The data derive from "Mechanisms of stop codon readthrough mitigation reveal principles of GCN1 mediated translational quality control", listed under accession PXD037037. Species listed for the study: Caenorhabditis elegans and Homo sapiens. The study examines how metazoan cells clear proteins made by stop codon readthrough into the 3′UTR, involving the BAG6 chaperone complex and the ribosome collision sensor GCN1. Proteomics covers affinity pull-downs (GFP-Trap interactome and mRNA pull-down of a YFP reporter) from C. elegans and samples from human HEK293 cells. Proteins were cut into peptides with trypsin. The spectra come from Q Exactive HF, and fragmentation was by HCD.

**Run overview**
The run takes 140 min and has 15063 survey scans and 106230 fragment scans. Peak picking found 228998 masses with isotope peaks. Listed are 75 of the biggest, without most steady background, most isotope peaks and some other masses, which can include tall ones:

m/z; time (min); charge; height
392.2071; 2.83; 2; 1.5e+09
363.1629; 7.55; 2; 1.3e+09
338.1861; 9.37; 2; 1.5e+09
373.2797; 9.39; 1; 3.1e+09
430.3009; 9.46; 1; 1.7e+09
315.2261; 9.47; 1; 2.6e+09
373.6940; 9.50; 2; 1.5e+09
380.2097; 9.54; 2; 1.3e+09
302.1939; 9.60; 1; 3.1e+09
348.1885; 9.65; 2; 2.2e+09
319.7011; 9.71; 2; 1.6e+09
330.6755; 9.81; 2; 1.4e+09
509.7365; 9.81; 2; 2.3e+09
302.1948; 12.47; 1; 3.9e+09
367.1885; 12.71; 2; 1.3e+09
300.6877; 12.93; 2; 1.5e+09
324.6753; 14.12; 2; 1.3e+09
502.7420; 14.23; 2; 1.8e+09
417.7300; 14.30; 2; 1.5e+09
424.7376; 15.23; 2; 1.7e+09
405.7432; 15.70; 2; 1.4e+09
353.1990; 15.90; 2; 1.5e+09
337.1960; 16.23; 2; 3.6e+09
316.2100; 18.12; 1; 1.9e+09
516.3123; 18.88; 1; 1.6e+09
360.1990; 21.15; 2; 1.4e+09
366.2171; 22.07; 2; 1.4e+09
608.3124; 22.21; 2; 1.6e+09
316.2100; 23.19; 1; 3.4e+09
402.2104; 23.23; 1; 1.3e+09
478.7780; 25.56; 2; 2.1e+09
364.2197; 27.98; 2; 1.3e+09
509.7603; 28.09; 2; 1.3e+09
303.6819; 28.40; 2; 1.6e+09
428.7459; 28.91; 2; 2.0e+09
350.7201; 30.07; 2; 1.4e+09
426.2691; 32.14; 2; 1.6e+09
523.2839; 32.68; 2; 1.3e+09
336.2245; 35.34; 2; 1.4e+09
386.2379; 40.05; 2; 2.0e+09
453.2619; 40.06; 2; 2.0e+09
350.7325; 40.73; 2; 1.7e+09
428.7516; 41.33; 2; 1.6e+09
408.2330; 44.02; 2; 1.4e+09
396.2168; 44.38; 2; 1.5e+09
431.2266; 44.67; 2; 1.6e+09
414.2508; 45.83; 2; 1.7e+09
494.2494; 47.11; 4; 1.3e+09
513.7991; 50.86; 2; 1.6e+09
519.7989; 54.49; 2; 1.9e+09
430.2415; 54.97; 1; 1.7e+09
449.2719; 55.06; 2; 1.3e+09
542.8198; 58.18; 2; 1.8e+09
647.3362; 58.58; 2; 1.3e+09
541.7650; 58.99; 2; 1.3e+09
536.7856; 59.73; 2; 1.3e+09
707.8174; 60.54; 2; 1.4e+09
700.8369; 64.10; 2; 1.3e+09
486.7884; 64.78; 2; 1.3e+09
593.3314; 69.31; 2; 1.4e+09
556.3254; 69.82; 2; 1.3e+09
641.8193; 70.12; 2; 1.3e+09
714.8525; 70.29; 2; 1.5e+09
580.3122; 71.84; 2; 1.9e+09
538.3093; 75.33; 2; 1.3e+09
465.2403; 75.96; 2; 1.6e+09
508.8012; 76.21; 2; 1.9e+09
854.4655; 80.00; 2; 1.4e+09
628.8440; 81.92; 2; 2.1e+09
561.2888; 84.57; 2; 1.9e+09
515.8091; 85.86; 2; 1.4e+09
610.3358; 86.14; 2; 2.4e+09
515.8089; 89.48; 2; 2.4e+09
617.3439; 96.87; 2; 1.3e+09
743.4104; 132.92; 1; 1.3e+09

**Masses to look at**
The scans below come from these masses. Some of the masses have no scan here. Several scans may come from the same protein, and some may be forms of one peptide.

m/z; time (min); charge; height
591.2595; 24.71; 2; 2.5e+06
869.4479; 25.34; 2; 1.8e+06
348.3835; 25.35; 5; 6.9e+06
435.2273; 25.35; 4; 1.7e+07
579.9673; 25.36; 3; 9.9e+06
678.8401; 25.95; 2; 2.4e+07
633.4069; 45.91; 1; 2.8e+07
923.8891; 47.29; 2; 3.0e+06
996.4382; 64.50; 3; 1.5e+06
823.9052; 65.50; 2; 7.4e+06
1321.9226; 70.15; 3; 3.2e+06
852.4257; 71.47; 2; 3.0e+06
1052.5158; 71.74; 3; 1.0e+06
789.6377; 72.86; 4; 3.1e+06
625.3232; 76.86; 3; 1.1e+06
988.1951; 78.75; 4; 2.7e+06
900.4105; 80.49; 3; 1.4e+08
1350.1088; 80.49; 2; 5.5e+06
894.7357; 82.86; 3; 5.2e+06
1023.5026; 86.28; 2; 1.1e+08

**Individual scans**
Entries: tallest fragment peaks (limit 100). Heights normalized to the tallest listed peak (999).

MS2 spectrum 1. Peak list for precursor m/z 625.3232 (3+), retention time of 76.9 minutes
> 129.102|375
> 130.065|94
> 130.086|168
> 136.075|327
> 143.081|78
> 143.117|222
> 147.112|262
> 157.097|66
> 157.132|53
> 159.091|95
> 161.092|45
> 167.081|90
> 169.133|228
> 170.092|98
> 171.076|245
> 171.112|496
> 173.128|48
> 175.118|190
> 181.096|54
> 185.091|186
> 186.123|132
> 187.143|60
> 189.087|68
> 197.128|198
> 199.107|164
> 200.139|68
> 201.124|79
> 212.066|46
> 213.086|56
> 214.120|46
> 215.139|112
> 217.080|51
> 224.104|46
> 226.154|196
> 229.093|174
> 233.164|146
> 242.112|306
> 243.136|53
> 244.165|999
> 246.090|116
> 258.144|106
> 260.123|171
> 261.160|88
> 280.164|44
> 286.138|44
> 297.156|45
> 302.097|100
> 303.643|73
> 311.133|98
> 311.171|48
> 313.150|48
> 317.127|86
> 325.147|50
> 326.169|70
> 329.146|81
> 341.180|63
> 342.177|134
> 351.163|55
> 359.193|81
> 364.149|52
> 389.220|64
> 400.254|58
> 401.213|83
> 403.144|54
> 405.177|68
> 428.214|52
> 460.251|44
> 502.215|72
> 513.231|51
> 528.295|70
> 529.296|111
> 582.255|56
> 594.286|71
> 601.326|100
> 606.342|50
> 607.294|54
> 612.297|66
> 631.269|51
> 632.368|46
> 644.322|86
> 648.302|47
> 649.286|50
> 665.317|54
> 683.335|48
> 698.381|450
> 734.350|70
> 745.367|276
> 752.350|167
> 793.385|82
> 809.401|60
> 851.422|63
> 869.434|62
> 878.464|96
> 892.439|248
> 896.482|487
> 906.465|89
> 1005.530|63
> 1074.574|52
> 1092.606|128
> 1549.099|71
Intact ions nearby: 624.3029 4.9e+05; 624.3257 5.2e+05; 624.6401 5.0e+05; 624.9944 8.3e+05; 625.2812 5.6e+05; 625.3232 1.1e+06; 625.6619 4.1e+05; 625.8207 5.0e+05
Peptide matches:
* VASPSPSGSVLFTDEGVPK 99%
Fragment matches: 129.102 y1-H2O | 130.086 y1-NH3 | 143.117 a2 | 147.112 y1 | 171.112 b2 | 224.104 PSG-H2O internal | 226.154 y2-H2O | 242.112 PSG internal | 244.165 y2 | 258.144 b3 | 286.138 EGV internal | 302.097 DEG internal | 329.146 SPSG internal | 364.149 FTD internal | 400.254 y4 | 403.144 TDEG internal | 428.214 PSGSV internal | 513.231 PSPSGS internal | 529.296 y5 | 644.322 y6 | 665.317 b8-H2O | 683.335 b8 | 745.367 y7 | 752.350 b9-H2O | 851.422 b10-H2O | 869.434 b10 | 892.439 y8 | 1005.530 y9

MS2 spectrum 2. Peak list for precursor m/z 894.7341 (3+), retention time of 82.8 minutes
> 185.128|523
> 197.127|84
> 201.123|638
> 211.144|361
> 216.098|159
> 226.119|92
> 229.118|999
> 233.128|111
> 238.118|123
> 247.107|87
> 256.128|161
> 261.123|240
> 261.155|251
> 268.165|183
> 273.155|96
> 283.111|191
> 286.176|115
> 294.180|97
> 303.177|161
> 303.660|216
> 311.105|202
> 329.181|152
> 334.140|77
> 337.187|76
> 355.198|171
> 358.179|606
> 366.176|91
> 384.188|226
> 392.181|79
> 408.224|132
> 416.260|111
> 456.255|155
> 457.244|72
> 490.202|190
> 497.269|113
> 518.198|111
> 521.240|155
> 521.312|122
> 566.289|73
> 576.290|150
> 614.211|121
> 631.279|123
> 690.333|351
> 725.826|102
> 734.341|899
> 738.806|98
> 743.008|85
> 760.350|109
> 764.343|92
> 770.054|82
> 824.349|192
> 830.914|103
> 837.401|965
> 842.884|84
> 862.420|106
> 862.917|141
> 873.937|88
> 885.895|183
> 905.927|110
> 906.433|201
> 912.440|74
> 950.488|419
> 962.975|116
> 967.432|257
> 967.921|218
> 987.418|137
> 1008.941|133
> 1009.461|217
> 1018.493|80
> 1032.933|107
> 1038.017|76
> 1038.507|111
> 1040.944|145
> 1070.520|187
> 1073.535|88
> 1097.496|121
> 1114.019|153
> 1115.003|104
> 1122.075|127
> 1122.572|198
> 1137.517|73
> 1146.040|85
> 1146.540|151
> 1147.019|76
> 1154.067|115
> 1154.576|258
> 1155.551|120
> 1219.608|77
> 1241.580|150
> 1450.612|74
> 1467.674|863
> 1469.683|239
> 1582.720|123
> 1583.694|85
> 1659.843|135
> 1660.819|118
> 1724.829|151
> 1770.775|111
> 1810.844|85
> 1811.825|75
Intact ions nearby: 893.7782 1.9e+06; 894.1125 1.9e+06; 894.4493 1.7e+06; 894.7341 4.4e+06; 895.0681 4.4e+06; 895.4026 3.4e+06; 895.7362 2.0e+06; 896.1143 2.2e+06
Peptide matches:
* VEYPIM[+15.9949]YSTDPEN[-17.0265]GHIFNC[+57.0215]IQR 55%
Fragment matches: 201.123 a2 | 229.118 b2 | 303.177 y2 | 358.179 PIM[+15.9949] internal | 392.181 b3 | 416.260 y3 | 518.198 PEN[-17.0265]GH internal | 521.240 YPIM[+15.9949] internal | 576.290 y4 | 631.279 PEN[-17.0265]GHI internal | 690.333 y5 | 725.826 y12-NH3++ | 734.341 y12++ | 764.343 y19+++ | 837.401 y6 | 885.895 y15++ | 950.488 y7 | 967.432 y16++ | 1008.941 y17-CH4SO++ | 1040.944 y17++ | 1070.520 y8-NH3 | 1097.496 y18++ | 1241.580 y10 | 1467.674 y12 | 1770.775 y15

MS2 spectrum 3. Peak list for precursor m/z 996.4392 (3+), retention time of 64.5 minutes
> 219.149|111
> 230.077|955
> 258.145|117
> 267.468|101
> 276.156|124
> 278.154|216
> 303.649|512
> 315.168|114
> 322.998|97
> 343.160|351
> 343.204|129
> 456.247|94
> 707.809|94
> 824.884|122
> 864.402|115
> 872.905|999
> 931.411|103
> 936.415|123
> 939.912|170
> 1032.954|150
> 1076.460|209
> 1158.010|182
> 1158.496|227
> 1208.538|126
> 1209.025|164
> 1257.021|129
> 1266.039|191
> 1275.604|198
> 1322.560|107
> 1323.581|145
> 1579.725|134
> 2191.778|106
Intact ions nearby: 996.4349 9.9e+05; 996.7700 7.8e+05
Peptide matches:
* DNLLDTYSADQGDSSEGGTLARGEEEEK at M+1 90%
Fragment matches: 230.077 b2 | 258.145 y2-H2O | 276.156 y2 | 315.168 a3 | 343.160 b3 | 456.247 b4 | 931.411 y18-NH3++ | 939.912 y18++ | 1032.954 y20++ | 1076.460 y21++ | 1158.010 y22++ | 1208.538 y23++ | 1257.021 y24-H2O++ | 1266.039 y24++ | 1275.604 y12 | 1322.560 y25++

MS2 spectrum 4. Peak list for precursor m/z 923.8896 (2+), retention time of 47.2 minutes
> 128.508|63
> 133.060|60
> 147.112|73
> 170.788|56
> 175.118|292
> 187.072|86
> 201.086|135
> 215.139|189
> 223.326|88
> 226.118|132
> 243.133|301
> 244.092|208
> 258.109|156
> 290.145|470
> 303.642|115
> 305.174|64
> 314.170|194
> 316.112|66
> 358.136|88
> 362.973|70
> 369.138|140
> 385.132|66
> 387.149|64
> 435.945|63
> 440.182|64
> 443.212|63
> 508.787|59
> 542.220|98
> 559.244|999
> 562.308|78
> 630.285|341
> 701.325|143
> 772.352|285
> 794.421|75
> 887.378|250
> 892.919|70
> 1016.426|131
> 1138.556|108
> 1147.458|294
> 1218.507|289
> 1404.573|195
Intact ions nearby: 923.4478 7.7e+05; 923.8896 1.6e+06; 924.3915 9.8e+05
Peptide matches:
* LEAEGEAMEDAAAPGDDR 99%
Fragment matches: 175.118 y1 | 187.072 EG internal | 201.086 EA internal | 215.139 a2 | 226.118 APG internal | 243.133 b2 | 258.109 AEG internal | 290.145 y2 | 314.170 b3 | 316.112 EGE internal | 385.132 PGDD internal | 387.149 EAEG internal | 443.212 b4 | 542.220 y5-NH3 | 559.244 y5 | 630.285 y6 | 701.325 y7 | 772.352 y8 | 887.378 y9 | 1016.426 y10 | 1147.458 y11 | 1218.507 y12 | 1404.573 y14

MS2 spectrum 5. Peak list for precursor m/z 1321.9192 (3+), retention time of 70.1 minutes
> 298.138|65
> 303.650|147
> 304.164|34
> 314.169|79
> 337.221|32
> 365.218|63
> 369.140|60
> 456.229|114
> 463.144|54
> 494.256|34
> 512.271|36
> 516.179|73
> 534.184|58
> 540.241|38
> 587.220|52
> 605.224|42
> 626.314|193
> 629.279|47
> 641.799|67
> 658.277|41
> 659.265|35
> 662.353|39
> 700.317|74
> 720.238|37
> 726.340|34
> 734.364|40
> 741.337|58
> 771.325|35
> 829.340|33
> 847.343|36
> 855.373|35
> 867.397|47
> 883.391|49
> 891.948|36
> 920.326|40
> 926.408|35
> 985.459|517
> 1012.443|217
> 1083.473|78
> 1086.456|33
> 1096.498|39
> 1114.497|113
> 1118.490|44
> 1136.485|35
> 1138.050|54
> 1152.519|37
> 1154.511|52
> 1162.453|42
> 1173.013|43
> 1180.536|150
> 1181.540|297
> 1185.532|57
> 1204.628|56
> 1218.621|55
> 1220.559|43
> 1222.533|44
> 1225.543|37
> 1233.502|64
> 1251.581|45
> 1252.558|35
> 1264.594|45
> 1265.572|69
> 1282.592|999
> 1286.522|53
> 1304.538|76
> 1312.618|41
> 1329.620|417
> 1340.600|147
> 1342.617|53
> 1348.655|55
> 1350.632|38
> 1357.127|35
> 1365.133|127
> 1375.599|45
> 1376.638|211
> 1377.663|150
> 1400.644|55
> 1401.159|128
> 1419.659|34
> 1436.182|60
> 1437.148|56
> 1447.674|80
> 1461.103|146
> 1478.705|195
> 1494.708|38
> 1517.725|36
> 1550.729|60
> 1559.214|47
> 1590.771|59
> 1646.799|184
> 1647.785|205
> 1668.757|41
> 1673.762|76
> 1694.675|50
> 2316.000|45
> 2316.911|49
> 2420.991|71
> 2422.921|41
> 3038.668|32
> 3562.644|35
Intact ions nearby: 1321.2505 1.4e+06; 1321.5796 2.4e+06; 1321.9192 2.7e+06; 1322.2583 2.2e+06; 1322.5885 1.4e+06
Peptide matches:
* LEAEGEAM[+15.9949]EDAAAPGDDRGGTQEPAPVPAEPFDNTTYK at M+1 90%
Fragment matches: 298.138 EPA internal | 314.169 b3 | 365.218 PAPV internal | 463.144 AM[+15.9949]ED internal | 494.256 y4-H2O | 512.271 y4 | 626.314 y5 | 629.279 b6 | 641.799 y11++ | 700.317 b7 | 741.337 y6 | 829.340 b8-H2O | 847.343 b8 | 985.459 y8 | 1096.498 y9-H2O | 1114.497 y9 | 1138.050 y21++ | 1162.453 b11 | 1185.532 y10 | 1233.502 b12 | 1264.594 y11-H2O | 1265.572 y11-NH3 | 1282.592 y11 | 1286.522 b13-H2O | 1304.538 b13 | 1357.127 y26-NH3++ | 1401.159 y27++ | 1478.705 y13 | 1646.799 y15 | 2316.911 b23

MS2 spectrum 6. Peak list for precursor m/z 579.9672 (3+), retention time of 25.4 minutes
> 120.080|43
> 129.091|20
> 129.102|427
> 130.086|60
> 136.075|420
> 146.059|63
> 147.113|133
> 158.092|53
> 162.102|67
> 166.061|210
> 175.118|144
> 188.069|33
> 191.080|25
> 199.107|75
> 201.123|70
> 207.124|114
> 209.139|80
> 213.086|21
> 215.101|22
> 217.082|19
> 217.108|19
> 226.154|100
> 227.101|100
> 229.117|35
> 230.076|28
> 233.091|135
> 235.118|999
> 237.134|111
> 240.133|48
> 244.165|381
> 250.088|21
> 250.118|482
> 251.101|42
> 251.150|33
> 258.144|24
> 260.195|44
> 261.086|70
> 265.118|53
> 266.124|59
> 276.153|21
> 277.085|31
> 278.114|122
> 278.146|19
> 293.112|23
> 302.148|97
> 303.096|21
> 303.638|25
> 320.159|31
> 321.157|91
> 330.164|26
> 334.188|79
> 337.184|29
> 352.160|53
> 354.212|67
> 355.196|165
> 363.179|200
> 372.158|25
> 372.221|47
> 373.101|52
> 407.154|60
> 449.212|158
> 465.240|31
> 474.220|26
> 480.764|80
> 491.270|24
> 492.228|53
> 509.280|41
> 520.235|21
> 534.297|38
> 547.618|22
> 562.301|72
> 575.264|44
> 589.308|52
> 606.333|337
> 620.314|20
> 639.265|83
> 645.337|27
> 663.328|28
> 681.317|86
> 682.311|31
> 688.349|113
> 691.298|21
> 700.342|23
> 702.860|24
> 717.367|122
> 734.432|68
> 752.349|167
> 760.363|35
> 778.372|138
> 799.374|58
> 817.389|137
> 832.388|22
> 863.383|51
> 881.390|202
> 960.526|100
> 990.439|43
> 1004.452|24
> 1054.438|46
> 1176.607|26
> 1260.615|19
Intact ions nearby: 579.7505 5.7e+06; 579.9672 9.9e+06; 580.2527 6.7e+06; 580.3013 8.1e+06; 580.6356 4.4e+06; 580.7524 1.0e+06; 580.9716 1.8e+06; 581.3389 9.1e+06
Peptide matches:
* PHVDITDPEKPHQPK 99%
Fragment matches: 129.102 y1-H2O | 130.086 y1-NH3 | 147.113 y1 | 207.124 a2 | 217.108 b2-H2O | 226.154 y2-H2O | 235.118 b2 | 244.165 y2 | 330.164 DIT internal | 334.188 b3 | 352.160 HVD internal | 354.212 y3-H2O | 355.196 y3-NH3 | 363.179 PHQ internal | 372.221 y3 | 449.212 b4 | 480.764 y8++ | 491.270 y4-H2O | 509.280 y4 | 547.618 y14+++ | 562.301 b5 | 589.308 y5-NH3 | 606.333 y5 | 645.337 y11++ | 702.860 y12++ | 717.367 PEKPHQ internal | 734.432 y6 | 760.363 b7-H2O | 778.372 b7 | 960.526 y8 | 1004.452 b9 | 1176.607 y10

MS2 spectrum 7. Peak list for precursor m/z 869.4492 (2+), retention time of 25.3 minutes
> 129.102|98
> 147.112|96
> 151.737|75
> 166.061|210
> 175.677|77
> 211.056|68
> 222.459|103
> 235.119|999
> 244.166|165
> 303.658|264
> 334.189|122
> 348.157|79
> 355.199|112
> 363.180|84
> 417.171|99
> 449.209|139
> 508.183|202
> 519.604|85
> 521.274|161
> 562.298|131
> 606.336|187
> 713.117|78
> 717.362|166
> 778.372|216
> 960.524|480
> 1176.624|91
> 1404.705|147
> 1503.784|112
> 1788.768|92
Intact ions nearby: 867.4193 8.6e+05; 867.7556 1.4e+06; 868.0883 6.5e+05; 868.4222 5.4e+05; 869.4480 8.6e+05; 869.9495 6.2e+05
The same neutral mass as scan 6, in a different charge state and at about the same time. The peaks in common include scan 6's b3, b4, b5, b7, y1, y2, y5 and y8.
Peptide matches:
* PHVDITDPEKPHQPK 99%
Fragment matches: 129.102 y1-H2O | 147.112 y1 | 235.119 b2 | 244.166 y2 | 334.189 b3 | 355.199 y3-NH3 | 363.180 PHQ internal | 449.209 b4 | 562.298 b5 | 606.336 y5 | 717.362 PEKPHQ internal | 778.372 b7 | 960.524 y8 | 1404.705 y12 | 1503.784 y13

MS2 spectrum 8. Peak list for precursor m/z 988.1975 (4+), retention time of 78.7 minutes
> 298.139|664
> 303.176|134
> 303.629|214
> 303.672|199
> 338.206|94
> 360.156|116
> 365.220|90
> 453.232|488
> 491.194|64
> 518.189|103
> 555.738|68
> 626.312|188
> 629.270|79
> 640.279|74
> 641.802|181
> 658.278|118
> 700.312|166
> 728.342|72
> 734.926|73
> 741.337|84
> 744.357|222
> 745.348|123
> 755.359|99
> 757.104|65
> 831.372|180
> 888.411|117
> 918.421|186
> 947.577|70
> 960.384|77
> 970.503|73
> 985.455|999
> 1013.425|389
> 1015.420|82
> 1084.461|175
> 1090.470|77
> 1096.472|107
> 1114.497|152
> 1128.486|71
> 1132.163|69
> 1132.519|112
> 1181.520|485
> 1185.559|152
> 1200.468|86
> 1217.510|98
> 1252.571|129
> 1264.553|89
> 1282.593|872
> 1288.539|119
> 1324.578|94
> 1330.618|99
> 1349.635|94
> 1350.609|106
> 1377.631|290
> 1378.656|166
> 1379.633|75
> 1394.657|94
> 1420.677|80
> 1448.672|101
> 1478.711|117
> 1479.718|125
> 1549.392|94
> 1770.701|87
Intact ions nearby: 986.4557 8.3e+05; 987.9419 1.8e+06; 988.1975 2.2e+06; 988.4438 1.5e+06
Peptide matches:
* LEAEGEAMEDAAAPGDDRGGTQEPAPVPAEPFDNTTYK at M+3 85%
Fragment matches: 298.139 EPA internal | 360.156 PFD internal | 365.220 PAPV internal | 626.312 y5 | 629.270 b6 | 641.802 y11++ | 700.312 b7 | 741.337 y6 | 888.411 y7 | 960.384 b9 | 985.455 y8 | 1013.425 b21-H2O++ | 1114.497 y9 | 1185.559 y10 | 1217.510 b12 | 1282.593 y11 | 1288.539 b13 | 1324.578 b27-NH3++ | 1478.711 y13 | 1479.718 y13 M+1

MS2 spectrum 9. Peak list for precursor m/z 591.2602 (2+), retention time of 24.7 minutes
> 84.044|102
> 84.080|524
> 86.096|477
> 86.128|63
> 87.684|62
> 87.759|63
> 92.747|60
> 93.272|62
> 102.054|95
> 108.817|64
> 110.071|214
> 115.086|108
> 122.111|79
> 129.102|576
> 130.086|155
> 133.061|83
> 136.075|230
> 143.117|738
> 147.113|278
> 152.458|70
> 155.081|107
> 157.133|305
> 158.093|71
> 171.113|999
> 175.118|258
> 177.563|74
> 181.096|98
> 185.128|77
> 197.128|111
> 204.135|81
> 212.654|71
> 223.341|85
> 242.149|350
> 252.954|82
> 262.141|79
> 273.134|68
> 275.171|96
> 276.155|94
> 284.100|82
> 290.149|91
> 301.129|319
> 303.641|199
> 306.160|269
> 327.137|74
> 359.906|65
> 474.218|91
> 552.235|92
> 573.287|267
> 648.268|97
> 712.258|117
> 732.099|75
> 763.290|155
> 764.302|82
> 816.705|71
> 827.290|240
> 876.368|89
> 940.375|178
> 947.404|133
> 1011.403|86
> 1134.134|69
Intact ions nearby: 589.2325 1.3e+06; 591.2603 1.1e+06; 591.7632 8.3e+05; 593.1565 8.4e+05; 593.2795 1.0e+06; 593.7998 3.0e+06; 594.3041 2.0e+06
Peptide matches:
* VAALDC[+57.0215]M[+15.9949]EEK 99%
Fragment matches: 84.044 immonium E-H2O | 84.080 immonium K-NH3 | 86.096 immonium L/I | 102.054 immonium E | 129.102 y1-H2O | 130.086 y1-NH3 | 143.117 a2 | 147.113 y1 | 171.113 b2 | 242.149 b3 | 276.155 y2 | 552.235 y4 | 648.268 y5-CH4SO | 712.258 y5 | 763.290 y6-CH4SO | 827.290 y6 | 940.375 y7 | 1011.403 y8

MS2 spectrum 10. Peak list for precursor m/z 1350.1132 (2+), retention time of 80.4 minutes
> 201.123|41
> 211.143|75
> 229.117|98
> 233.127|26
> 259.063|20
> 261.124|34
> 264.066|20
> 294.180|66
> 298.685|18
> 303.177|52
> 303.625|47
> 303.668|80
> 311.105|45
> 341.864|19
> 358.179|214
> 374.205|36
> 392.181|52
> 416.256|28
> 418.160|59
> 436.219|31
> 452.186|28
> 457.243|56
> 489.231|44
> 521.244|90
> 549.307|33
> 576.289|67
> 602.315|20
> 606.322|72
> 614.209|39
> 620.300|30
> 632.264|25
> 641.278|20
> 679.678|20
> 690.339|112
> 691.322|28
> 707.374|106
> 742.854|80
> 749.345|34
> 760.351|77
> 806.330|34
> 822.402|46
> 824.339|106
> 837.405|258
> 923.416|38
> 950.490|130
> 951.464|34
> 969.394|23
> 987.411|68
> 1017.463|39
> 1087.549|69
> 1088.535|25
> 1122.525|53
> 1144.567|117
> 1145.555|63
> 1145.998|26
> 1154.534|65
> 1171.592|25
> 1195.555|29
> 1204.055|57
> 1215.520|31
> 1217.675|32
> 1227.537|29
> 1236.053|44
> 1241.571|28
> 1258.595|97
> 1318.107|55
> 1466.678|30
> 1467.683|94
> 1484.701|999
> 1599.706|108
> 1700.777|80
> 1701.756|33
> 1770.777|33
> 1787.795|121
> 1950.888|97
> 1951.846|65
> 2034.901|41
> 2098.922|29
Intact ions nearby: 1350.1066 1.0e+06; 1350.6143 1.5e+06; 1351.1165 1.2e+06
Peptide matches:
* VEYPIM[+15.9949]YSTDPENGHIFNC[+57.0215]IQR 99%
Fragment matches: 201.123 a2 | 211.143 PI internal | 229.117 b2 | 233.127 YP-CO internal | 261.124 YP internal | 303.177 y2 | 311.105 M[+15.9949]Y internal | 358.179 PIM[+15.9949] internal | 374.205 YPI internal | 392.181 b3 | 416.256 y3 | 489.231 b4 | 521.244 YPIM[+15.9949] internal | 576.289 y4 | 602.315 b5 | 690.339 y5 | 742.854 y12++ | 749.345 b6 | 837.405 y6 | 923.416 b16-NH3++ | 950.490 y7 | 1087.549 y8 | 1122.525 y19-CH4SO++ | 1144.567 y9 | 1145.998 y19-NH3++ | 1154.534 y19++ | 1204.055 y20-CH4SO++ | 1215.520 b10 | 1227.537 y20-NH3++ | 1236.053 y20++ | 1241.571 y10-NH3 | 1258.595 y10 | 1318.107 parent-CH4SO++ | 1466.678 y12-H2O | 1467.683 y12-NH3 | 1484.701 y12 | 1599.706 y13 | 1700.777 y14 | 1770.777 y15-NH3 | 1787.795 y15 | 1950.888 y16

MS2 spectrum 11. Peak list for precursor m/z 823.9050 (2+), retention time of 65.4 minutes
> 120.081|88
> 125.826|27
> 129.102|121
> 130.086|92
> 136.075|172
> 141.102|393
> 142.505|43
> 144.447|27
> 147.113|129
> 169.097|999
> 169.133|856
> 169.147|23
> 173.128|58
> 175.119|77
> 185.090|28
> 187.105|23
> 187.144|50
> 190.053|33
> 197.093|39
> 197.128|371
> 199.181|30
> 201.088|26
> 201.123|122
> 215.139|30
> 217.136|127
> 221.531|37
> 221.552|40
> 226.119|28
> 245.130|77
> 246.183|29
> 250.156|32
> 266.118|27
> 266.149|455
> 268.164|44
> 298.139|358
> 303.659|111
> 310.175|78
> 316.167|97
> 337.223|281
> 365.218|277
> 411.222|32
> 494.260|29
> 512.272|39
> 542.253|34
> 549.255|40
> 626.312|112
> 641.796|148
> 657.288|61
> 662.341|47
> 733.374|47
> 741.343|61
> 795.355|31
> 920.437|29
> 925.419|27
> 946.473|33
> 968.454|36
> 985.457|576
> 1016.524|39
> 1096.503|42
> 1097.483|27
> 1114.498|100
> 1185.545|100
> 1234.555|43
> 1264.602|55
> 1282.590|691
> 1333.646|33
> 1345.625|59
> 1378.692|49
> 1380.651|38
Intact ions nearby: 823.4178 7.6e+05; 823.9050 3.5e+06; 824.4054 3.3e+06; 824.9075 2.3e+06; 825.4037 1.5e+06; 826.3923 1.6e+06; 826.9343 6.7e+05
Peptide matches:
* PAPVPAEPFDNTTYK 99%
Fragment matches: 120.081 immonium F | 129.102 y1-H2O | 130.086 y1-NH3 | 136.075 immonium Y | 141.102 a2 | 147.113 y1 | 169.097 b2 | 169.133 PV-CO internal | 197.128 PV internal | 201.088 AE internal | 266.149 b3 | 268.164 APV internal | 298.139 PAE internal | 310.175 y2 | 337.223 a4 | 365.218 b4 | 411.222 y3 | 494.260 y4-H2O | 512.272 y4 | 626.312 y5 | 641.796 y11++ | 657.288 PAEPFD internal | 662.341 b7 | 741.343 y6 | 985.457 y8 | 1096.503 y9-H2O | 1097.483 y9-NH3 | 1114.498 y9 | 1185.545 y10 | 1264.602 y11-H2O | 1282.590 y11

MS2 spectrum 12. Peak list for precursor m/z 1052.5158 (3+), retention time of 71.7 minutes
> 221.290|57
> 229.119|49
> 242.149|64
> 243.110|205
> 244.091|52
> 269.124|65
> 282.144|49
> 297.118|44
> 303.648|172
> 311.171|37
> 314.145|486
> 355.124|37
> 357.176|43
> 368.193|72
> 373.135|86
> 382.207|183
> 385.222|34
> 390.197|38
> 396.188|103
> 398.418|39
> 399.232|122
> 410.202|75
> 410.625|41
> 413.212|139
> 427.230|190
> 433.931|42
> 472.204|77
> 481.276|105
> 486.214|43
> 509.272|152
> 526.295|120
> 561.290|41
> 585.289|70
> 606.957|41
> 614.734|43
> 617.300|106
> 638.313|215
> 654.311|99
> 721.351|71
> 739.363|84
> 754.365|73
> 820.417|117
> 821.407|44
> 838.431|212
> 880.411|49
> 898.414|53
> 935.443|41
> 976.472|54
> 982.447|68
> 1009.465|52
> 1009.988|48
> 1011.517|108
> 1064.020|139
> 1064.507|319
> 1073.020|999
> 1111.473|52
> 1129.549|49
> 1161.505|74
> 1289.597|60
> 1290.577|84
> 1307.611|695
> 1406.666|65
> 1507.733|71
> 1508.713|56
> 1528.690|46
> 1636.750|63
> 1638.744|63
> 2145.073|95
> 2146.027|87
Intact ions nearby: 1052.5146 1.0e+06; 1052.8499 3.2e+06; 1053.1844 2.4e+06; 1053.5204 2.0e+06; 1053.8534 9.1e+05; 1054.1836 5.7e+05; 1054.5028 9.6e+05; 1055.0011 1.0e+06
Peptide matches:
* GGQAIVEDQIPPSNLETVPVENNHGFHEK 99%
Fragment matches: 229.119 VE internal | 242.149 QI internal | 243.110 b3 | 244.091 DQ internal | 282.144 PPS internal | 297.118 b4-NH3 | 314.145 b4 | 355.124 EDQ-H2O internal | 357.176 DQI internal | 373.135 EDQ internal | 396.188 y3-NH3 | 399.232 a5 | 410.202 b5-NH3 | 413.212 y3 | 427.230 b5 | 472.204 VEDQ internal | 509.272 b6-NH3 | 526.295 b6 | 617.300 y5 | 638.313 b7-NH3 | 654.311 y11++ | 754.365 y6 | 880.411 b9-H2O | 898.414 b9 | 982.447 y8 | 1011.517 b10 | 1064.020 y19-H2O++ | 1064.507 y19-NH3++ | 1073.020 y19++ | 1111.473 y9 | 1129.549 y20++ | 1289.597 y11-H2O | 1290.577 y11-NH3 | 1307.611 y11 | 1406.666 b14 | 1507.733 y13 | 1636.750 y14 | 2145.073 y19

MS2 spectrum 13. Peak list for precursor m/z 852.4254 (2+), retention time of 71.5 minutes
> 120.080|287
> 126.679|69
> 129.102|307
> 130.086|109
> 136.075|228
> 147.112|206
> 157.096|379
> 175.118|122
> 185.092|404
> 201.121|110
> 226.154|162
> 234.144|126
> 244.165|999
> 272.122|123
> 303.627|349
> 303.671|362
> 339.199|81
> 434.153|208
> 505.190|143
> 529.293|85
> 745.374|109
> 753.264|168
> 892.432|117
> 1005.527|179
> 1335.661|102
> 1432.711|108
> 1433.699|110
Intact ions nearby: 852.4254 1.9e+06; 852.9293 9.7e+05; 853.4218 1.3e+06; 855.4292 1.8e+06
Against scan 1, the neutral mass is about 170.11 Da lighter. Recurring here: that scan's y1, y2, y5, y7, y8 and y9.
Peptide matches:
* SPSPSGSVLFTDEGVPK 99%
Fragment matches: 120.080 immonium F | 129.102 y1-H2O | 130.086 y1-NH3 | 147.112 y1 | 157.096 a2 | 185.092 b2 | 226.154 y2-H2O | 244.165 y2 | 272.122 b3 | 529.293 y5 | 745.374 y7 | 892.432 y8 | 1005.527 y9 | 1335.661 y13 | 1432.711 y14

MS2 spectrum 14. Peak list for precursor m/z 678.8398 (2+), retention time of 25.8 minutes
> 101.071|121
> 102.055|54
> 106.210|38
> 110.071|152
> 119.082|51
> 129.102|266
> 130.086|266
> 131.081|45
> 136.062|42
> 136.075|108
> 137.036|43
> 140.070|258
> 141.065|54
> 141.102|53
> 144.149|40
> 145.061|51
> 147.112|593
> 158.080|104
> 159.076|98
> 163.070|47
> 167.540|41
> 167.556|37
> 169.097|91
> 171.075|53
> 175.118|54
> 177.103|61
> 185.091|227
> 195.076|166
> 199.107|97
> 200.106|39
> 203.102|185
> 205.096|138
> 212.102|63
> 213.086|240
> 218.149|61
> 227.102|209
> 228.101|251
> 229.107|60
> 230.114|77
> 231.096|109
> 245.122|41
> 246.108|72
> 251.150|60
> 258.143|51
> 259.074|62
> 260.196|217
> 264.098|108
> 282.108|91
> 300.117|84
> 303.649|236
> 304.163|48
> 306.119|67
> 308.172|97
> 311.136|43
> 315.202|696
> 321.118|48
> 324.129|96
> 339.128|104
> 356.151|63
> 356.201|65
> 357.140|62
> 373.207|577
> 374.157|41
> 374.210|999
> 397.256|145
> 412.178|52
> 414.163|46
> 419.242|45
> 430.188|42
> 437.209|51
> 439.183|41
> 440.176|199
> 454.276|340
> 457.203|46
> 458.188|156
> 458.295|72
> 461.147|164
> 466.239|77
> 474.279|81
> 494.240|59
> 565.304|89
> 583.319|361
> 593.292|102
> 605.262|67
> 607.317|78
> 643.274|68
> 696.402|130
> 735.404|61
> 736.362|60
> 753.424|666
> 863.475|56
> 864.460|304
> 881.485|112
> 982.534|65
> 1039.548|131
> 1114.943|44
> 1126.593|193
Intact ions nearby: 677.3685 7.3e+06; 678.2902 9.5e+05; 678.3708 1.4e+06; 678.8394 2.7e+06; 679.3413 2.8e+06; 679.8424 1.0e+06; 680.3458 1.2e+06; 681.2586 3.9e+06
Peptide matches:
* ETSGTQGIEGHLK 99%
Fragment matches: 101.071 immonium Q | 102.055 a1 | 110.071 immonium H | 129.102 y1-H2O | 130.086 y1-NH3 | 147.112 y1 | 203.102 a2 | 213.086 b2-H2O | 231.096 b2 | 246.108 TSG internal | 260.196 y2 | 300.117 b3-H2O | 306.119 EGH-H2O internal | 308.172 GHL internal | 324.129 EGH internal | 357.140 b4-H2O | 397.256 y3 | 454.276 y4 | 458.188 b5-H2O | 565.304 y5-H2O | 583.319 y5 | 643.274 b7-H2O | 696.402 y6 | 735.404 y7-H2O | 753.424 y7 | 863.475 y8-H2O | 864.460 y8-NH3 | 881.485 y8 | 982.534 y9 | 1039.548 y10 | 1126.593 y11

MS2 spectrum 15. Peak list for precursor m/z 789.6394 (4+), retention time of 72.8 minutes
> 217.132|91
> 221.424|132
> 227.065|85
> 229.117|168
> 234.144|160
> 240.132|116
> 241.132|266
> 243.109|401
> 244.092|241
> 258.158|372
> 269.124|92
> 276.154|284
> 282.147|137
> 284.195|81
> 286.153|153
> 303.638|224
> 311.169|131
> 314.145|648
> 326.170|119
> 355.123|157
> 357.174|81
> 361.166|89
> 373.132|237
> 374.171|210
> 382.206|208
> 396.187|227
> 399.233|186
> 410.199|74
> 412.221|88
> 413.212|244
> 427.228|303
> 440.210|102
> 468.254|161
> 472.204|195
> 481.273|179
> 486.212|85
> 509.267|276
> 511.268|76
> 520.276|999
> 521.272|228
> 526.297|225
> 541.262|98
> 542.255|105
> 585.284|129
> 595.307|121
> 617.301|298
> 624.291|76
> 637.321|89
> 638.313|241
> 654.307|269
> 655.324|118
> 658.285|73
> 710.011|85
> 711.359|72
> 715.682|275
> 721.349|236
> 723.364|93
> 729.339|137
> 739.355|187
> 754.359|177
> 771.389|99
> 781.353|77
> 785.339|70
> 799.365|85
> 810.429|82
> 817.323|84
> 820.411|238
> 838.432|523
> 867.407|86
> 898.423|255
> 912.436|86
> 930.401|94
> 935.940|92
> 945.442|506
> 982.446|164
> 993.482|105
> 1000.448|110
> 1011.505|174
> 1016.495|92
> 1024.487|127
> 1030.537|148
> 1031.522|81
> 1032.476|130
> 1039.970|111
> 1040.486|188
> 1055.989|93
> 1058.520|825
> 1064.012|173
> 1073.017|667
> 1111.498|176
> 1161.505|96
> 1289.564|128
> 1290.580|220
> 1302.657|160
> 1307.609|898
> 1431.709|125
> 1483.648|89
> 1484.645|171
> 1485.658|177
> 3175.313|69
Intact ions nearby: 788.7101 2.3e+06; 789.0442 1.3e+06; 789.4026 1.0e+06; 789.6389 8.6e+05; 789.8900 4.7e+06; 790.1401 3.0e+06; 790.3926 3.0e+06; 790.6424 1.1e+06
Same neutral mass as scan 12, at another charge. Recurring here: that scan's y3, y5, y6, y8, y9, y11, y11++ and y19++.
Peptide matches:
* GGQAIVEDQIPPSNLETVPVENNHGFHEK 99%
Fragment matches: 243.109 b3 | 276.154 y2 | 284.195 AIV internal | 314.145 b4 | 326.170 PVE internal | 355.123 EDQ-H2O internal | 357.174 DQI internal | 373.132 EDQ internal | 396.187 y3-NH3 | 399.233 a5 | 410.199 b5-NH3 | 412.221 PSNL internal | 413.212 y3 | 427.228 b5 | 440.210 PVEN internal | 472.204 VEDQ internal | 509.267 b6-NH3 | 526.297 b6 | 541.262 PSNLE internal | 617.301 y5 | 638.313 b7-NH3 | 654.307 y11++ | 715.682 y19+++ | 754.359 y6 | 898.423 b9 | 982.446 y8 | 1011.505 b10 | 1024.487 y18++ | 1064.012 y19-H2O++ | 1073.017 y19++ | 1111.498 y9 | 1290.580 y11-NH3 | 1307.609 y11

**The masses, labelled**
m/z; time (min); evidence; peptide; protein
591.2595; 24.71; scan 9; VAALDC[+57.0215]M[+15.9949]EEK; QSOX2
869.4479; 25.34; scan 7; PHVDITDPEKPHQPK; NDUFV3
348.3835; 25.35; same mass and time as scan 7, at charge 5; PHVDITDPEKPHQPK; NDUFV3
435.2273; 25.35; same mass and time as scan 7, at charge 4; PHVDITDPEKPHQPK; NDUFV3
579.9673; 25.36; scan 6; PHVDITDPEKPHQPK; NDUFV3
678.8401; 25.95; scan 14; ETSGTQGIEGHLK; NDUFV3
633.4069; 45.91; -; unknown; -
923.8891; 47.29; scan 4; LEAEGEAMEDAAAPGDDR; NDUFV3
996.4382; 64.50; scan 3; DNLLDTYSADQGDSSEGGTLARGEEEEK at M+1; QSOX2
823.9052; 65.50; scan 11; PAPVPAEPFDNTTYK; NDUFV3 (or a close relative)
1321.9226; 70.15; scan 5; LEAEGEAM[+15.9949]EDAAAPGDDRGGTQEPAPVPAEPFDNTTYK at M+1; NDUFV3
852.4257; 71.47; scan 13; SPSPSGSVLFTDEGVPK; NDUFV3
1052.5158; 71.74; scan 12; GGQAIVEDQIPPSNLETVPVENNHGFHEK; NDUFV3
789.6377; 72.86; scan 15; GGQAIVEDQIPPSNLETVPVENNHGFHEK; NDUFV3
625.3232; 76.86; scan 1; VASPSPSGSVLFTDEGVPK; NDUFV3
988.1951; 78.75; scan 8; LEAEGEAMEDAAAPGDDRGGTQEPAPVPAEPFDNTTYK at M+3; NDUFV3
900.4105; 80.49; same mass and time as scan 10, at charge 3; VEYPIM[+15.9949]YSTDPENGHIFNC[+57.0215]IQR; MGST3
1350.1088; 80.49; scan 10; VEYPIM[+15.9949]YSTDPENGHIFNC[+57.0215]IQR; MGST3
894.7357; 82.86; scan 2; VEYPIM[+15.9949]YSTDPEN[-17.0265]GHIFNC[+57.0215]IQR (uncertain); MGST3, if the peptide is right
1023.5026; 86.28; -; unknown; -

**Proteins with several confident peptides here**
- Scans 1, 4, 5, 6, 7, 8, 11, 12, 13, 14 and 15: 8 peptides of Isoform 2 of NADH dehydrogenase [ubiquinone] flavoprotein 3, mitochondrial (NDUFV3, P56181-2, Homo sapiens). These scans cover residues 96-114, 214-228, 353-394 and 400-437 of its 473 residues. 1 of the peptides could also come from a close relative.
- Scans 3 and 9: 2 peptides of Sulfhydryl oxidase 2 (QSOX2, Q6ZRP7, Homo sapiens). These scans cover residues 117-126 and 565-592 of its 698 residues.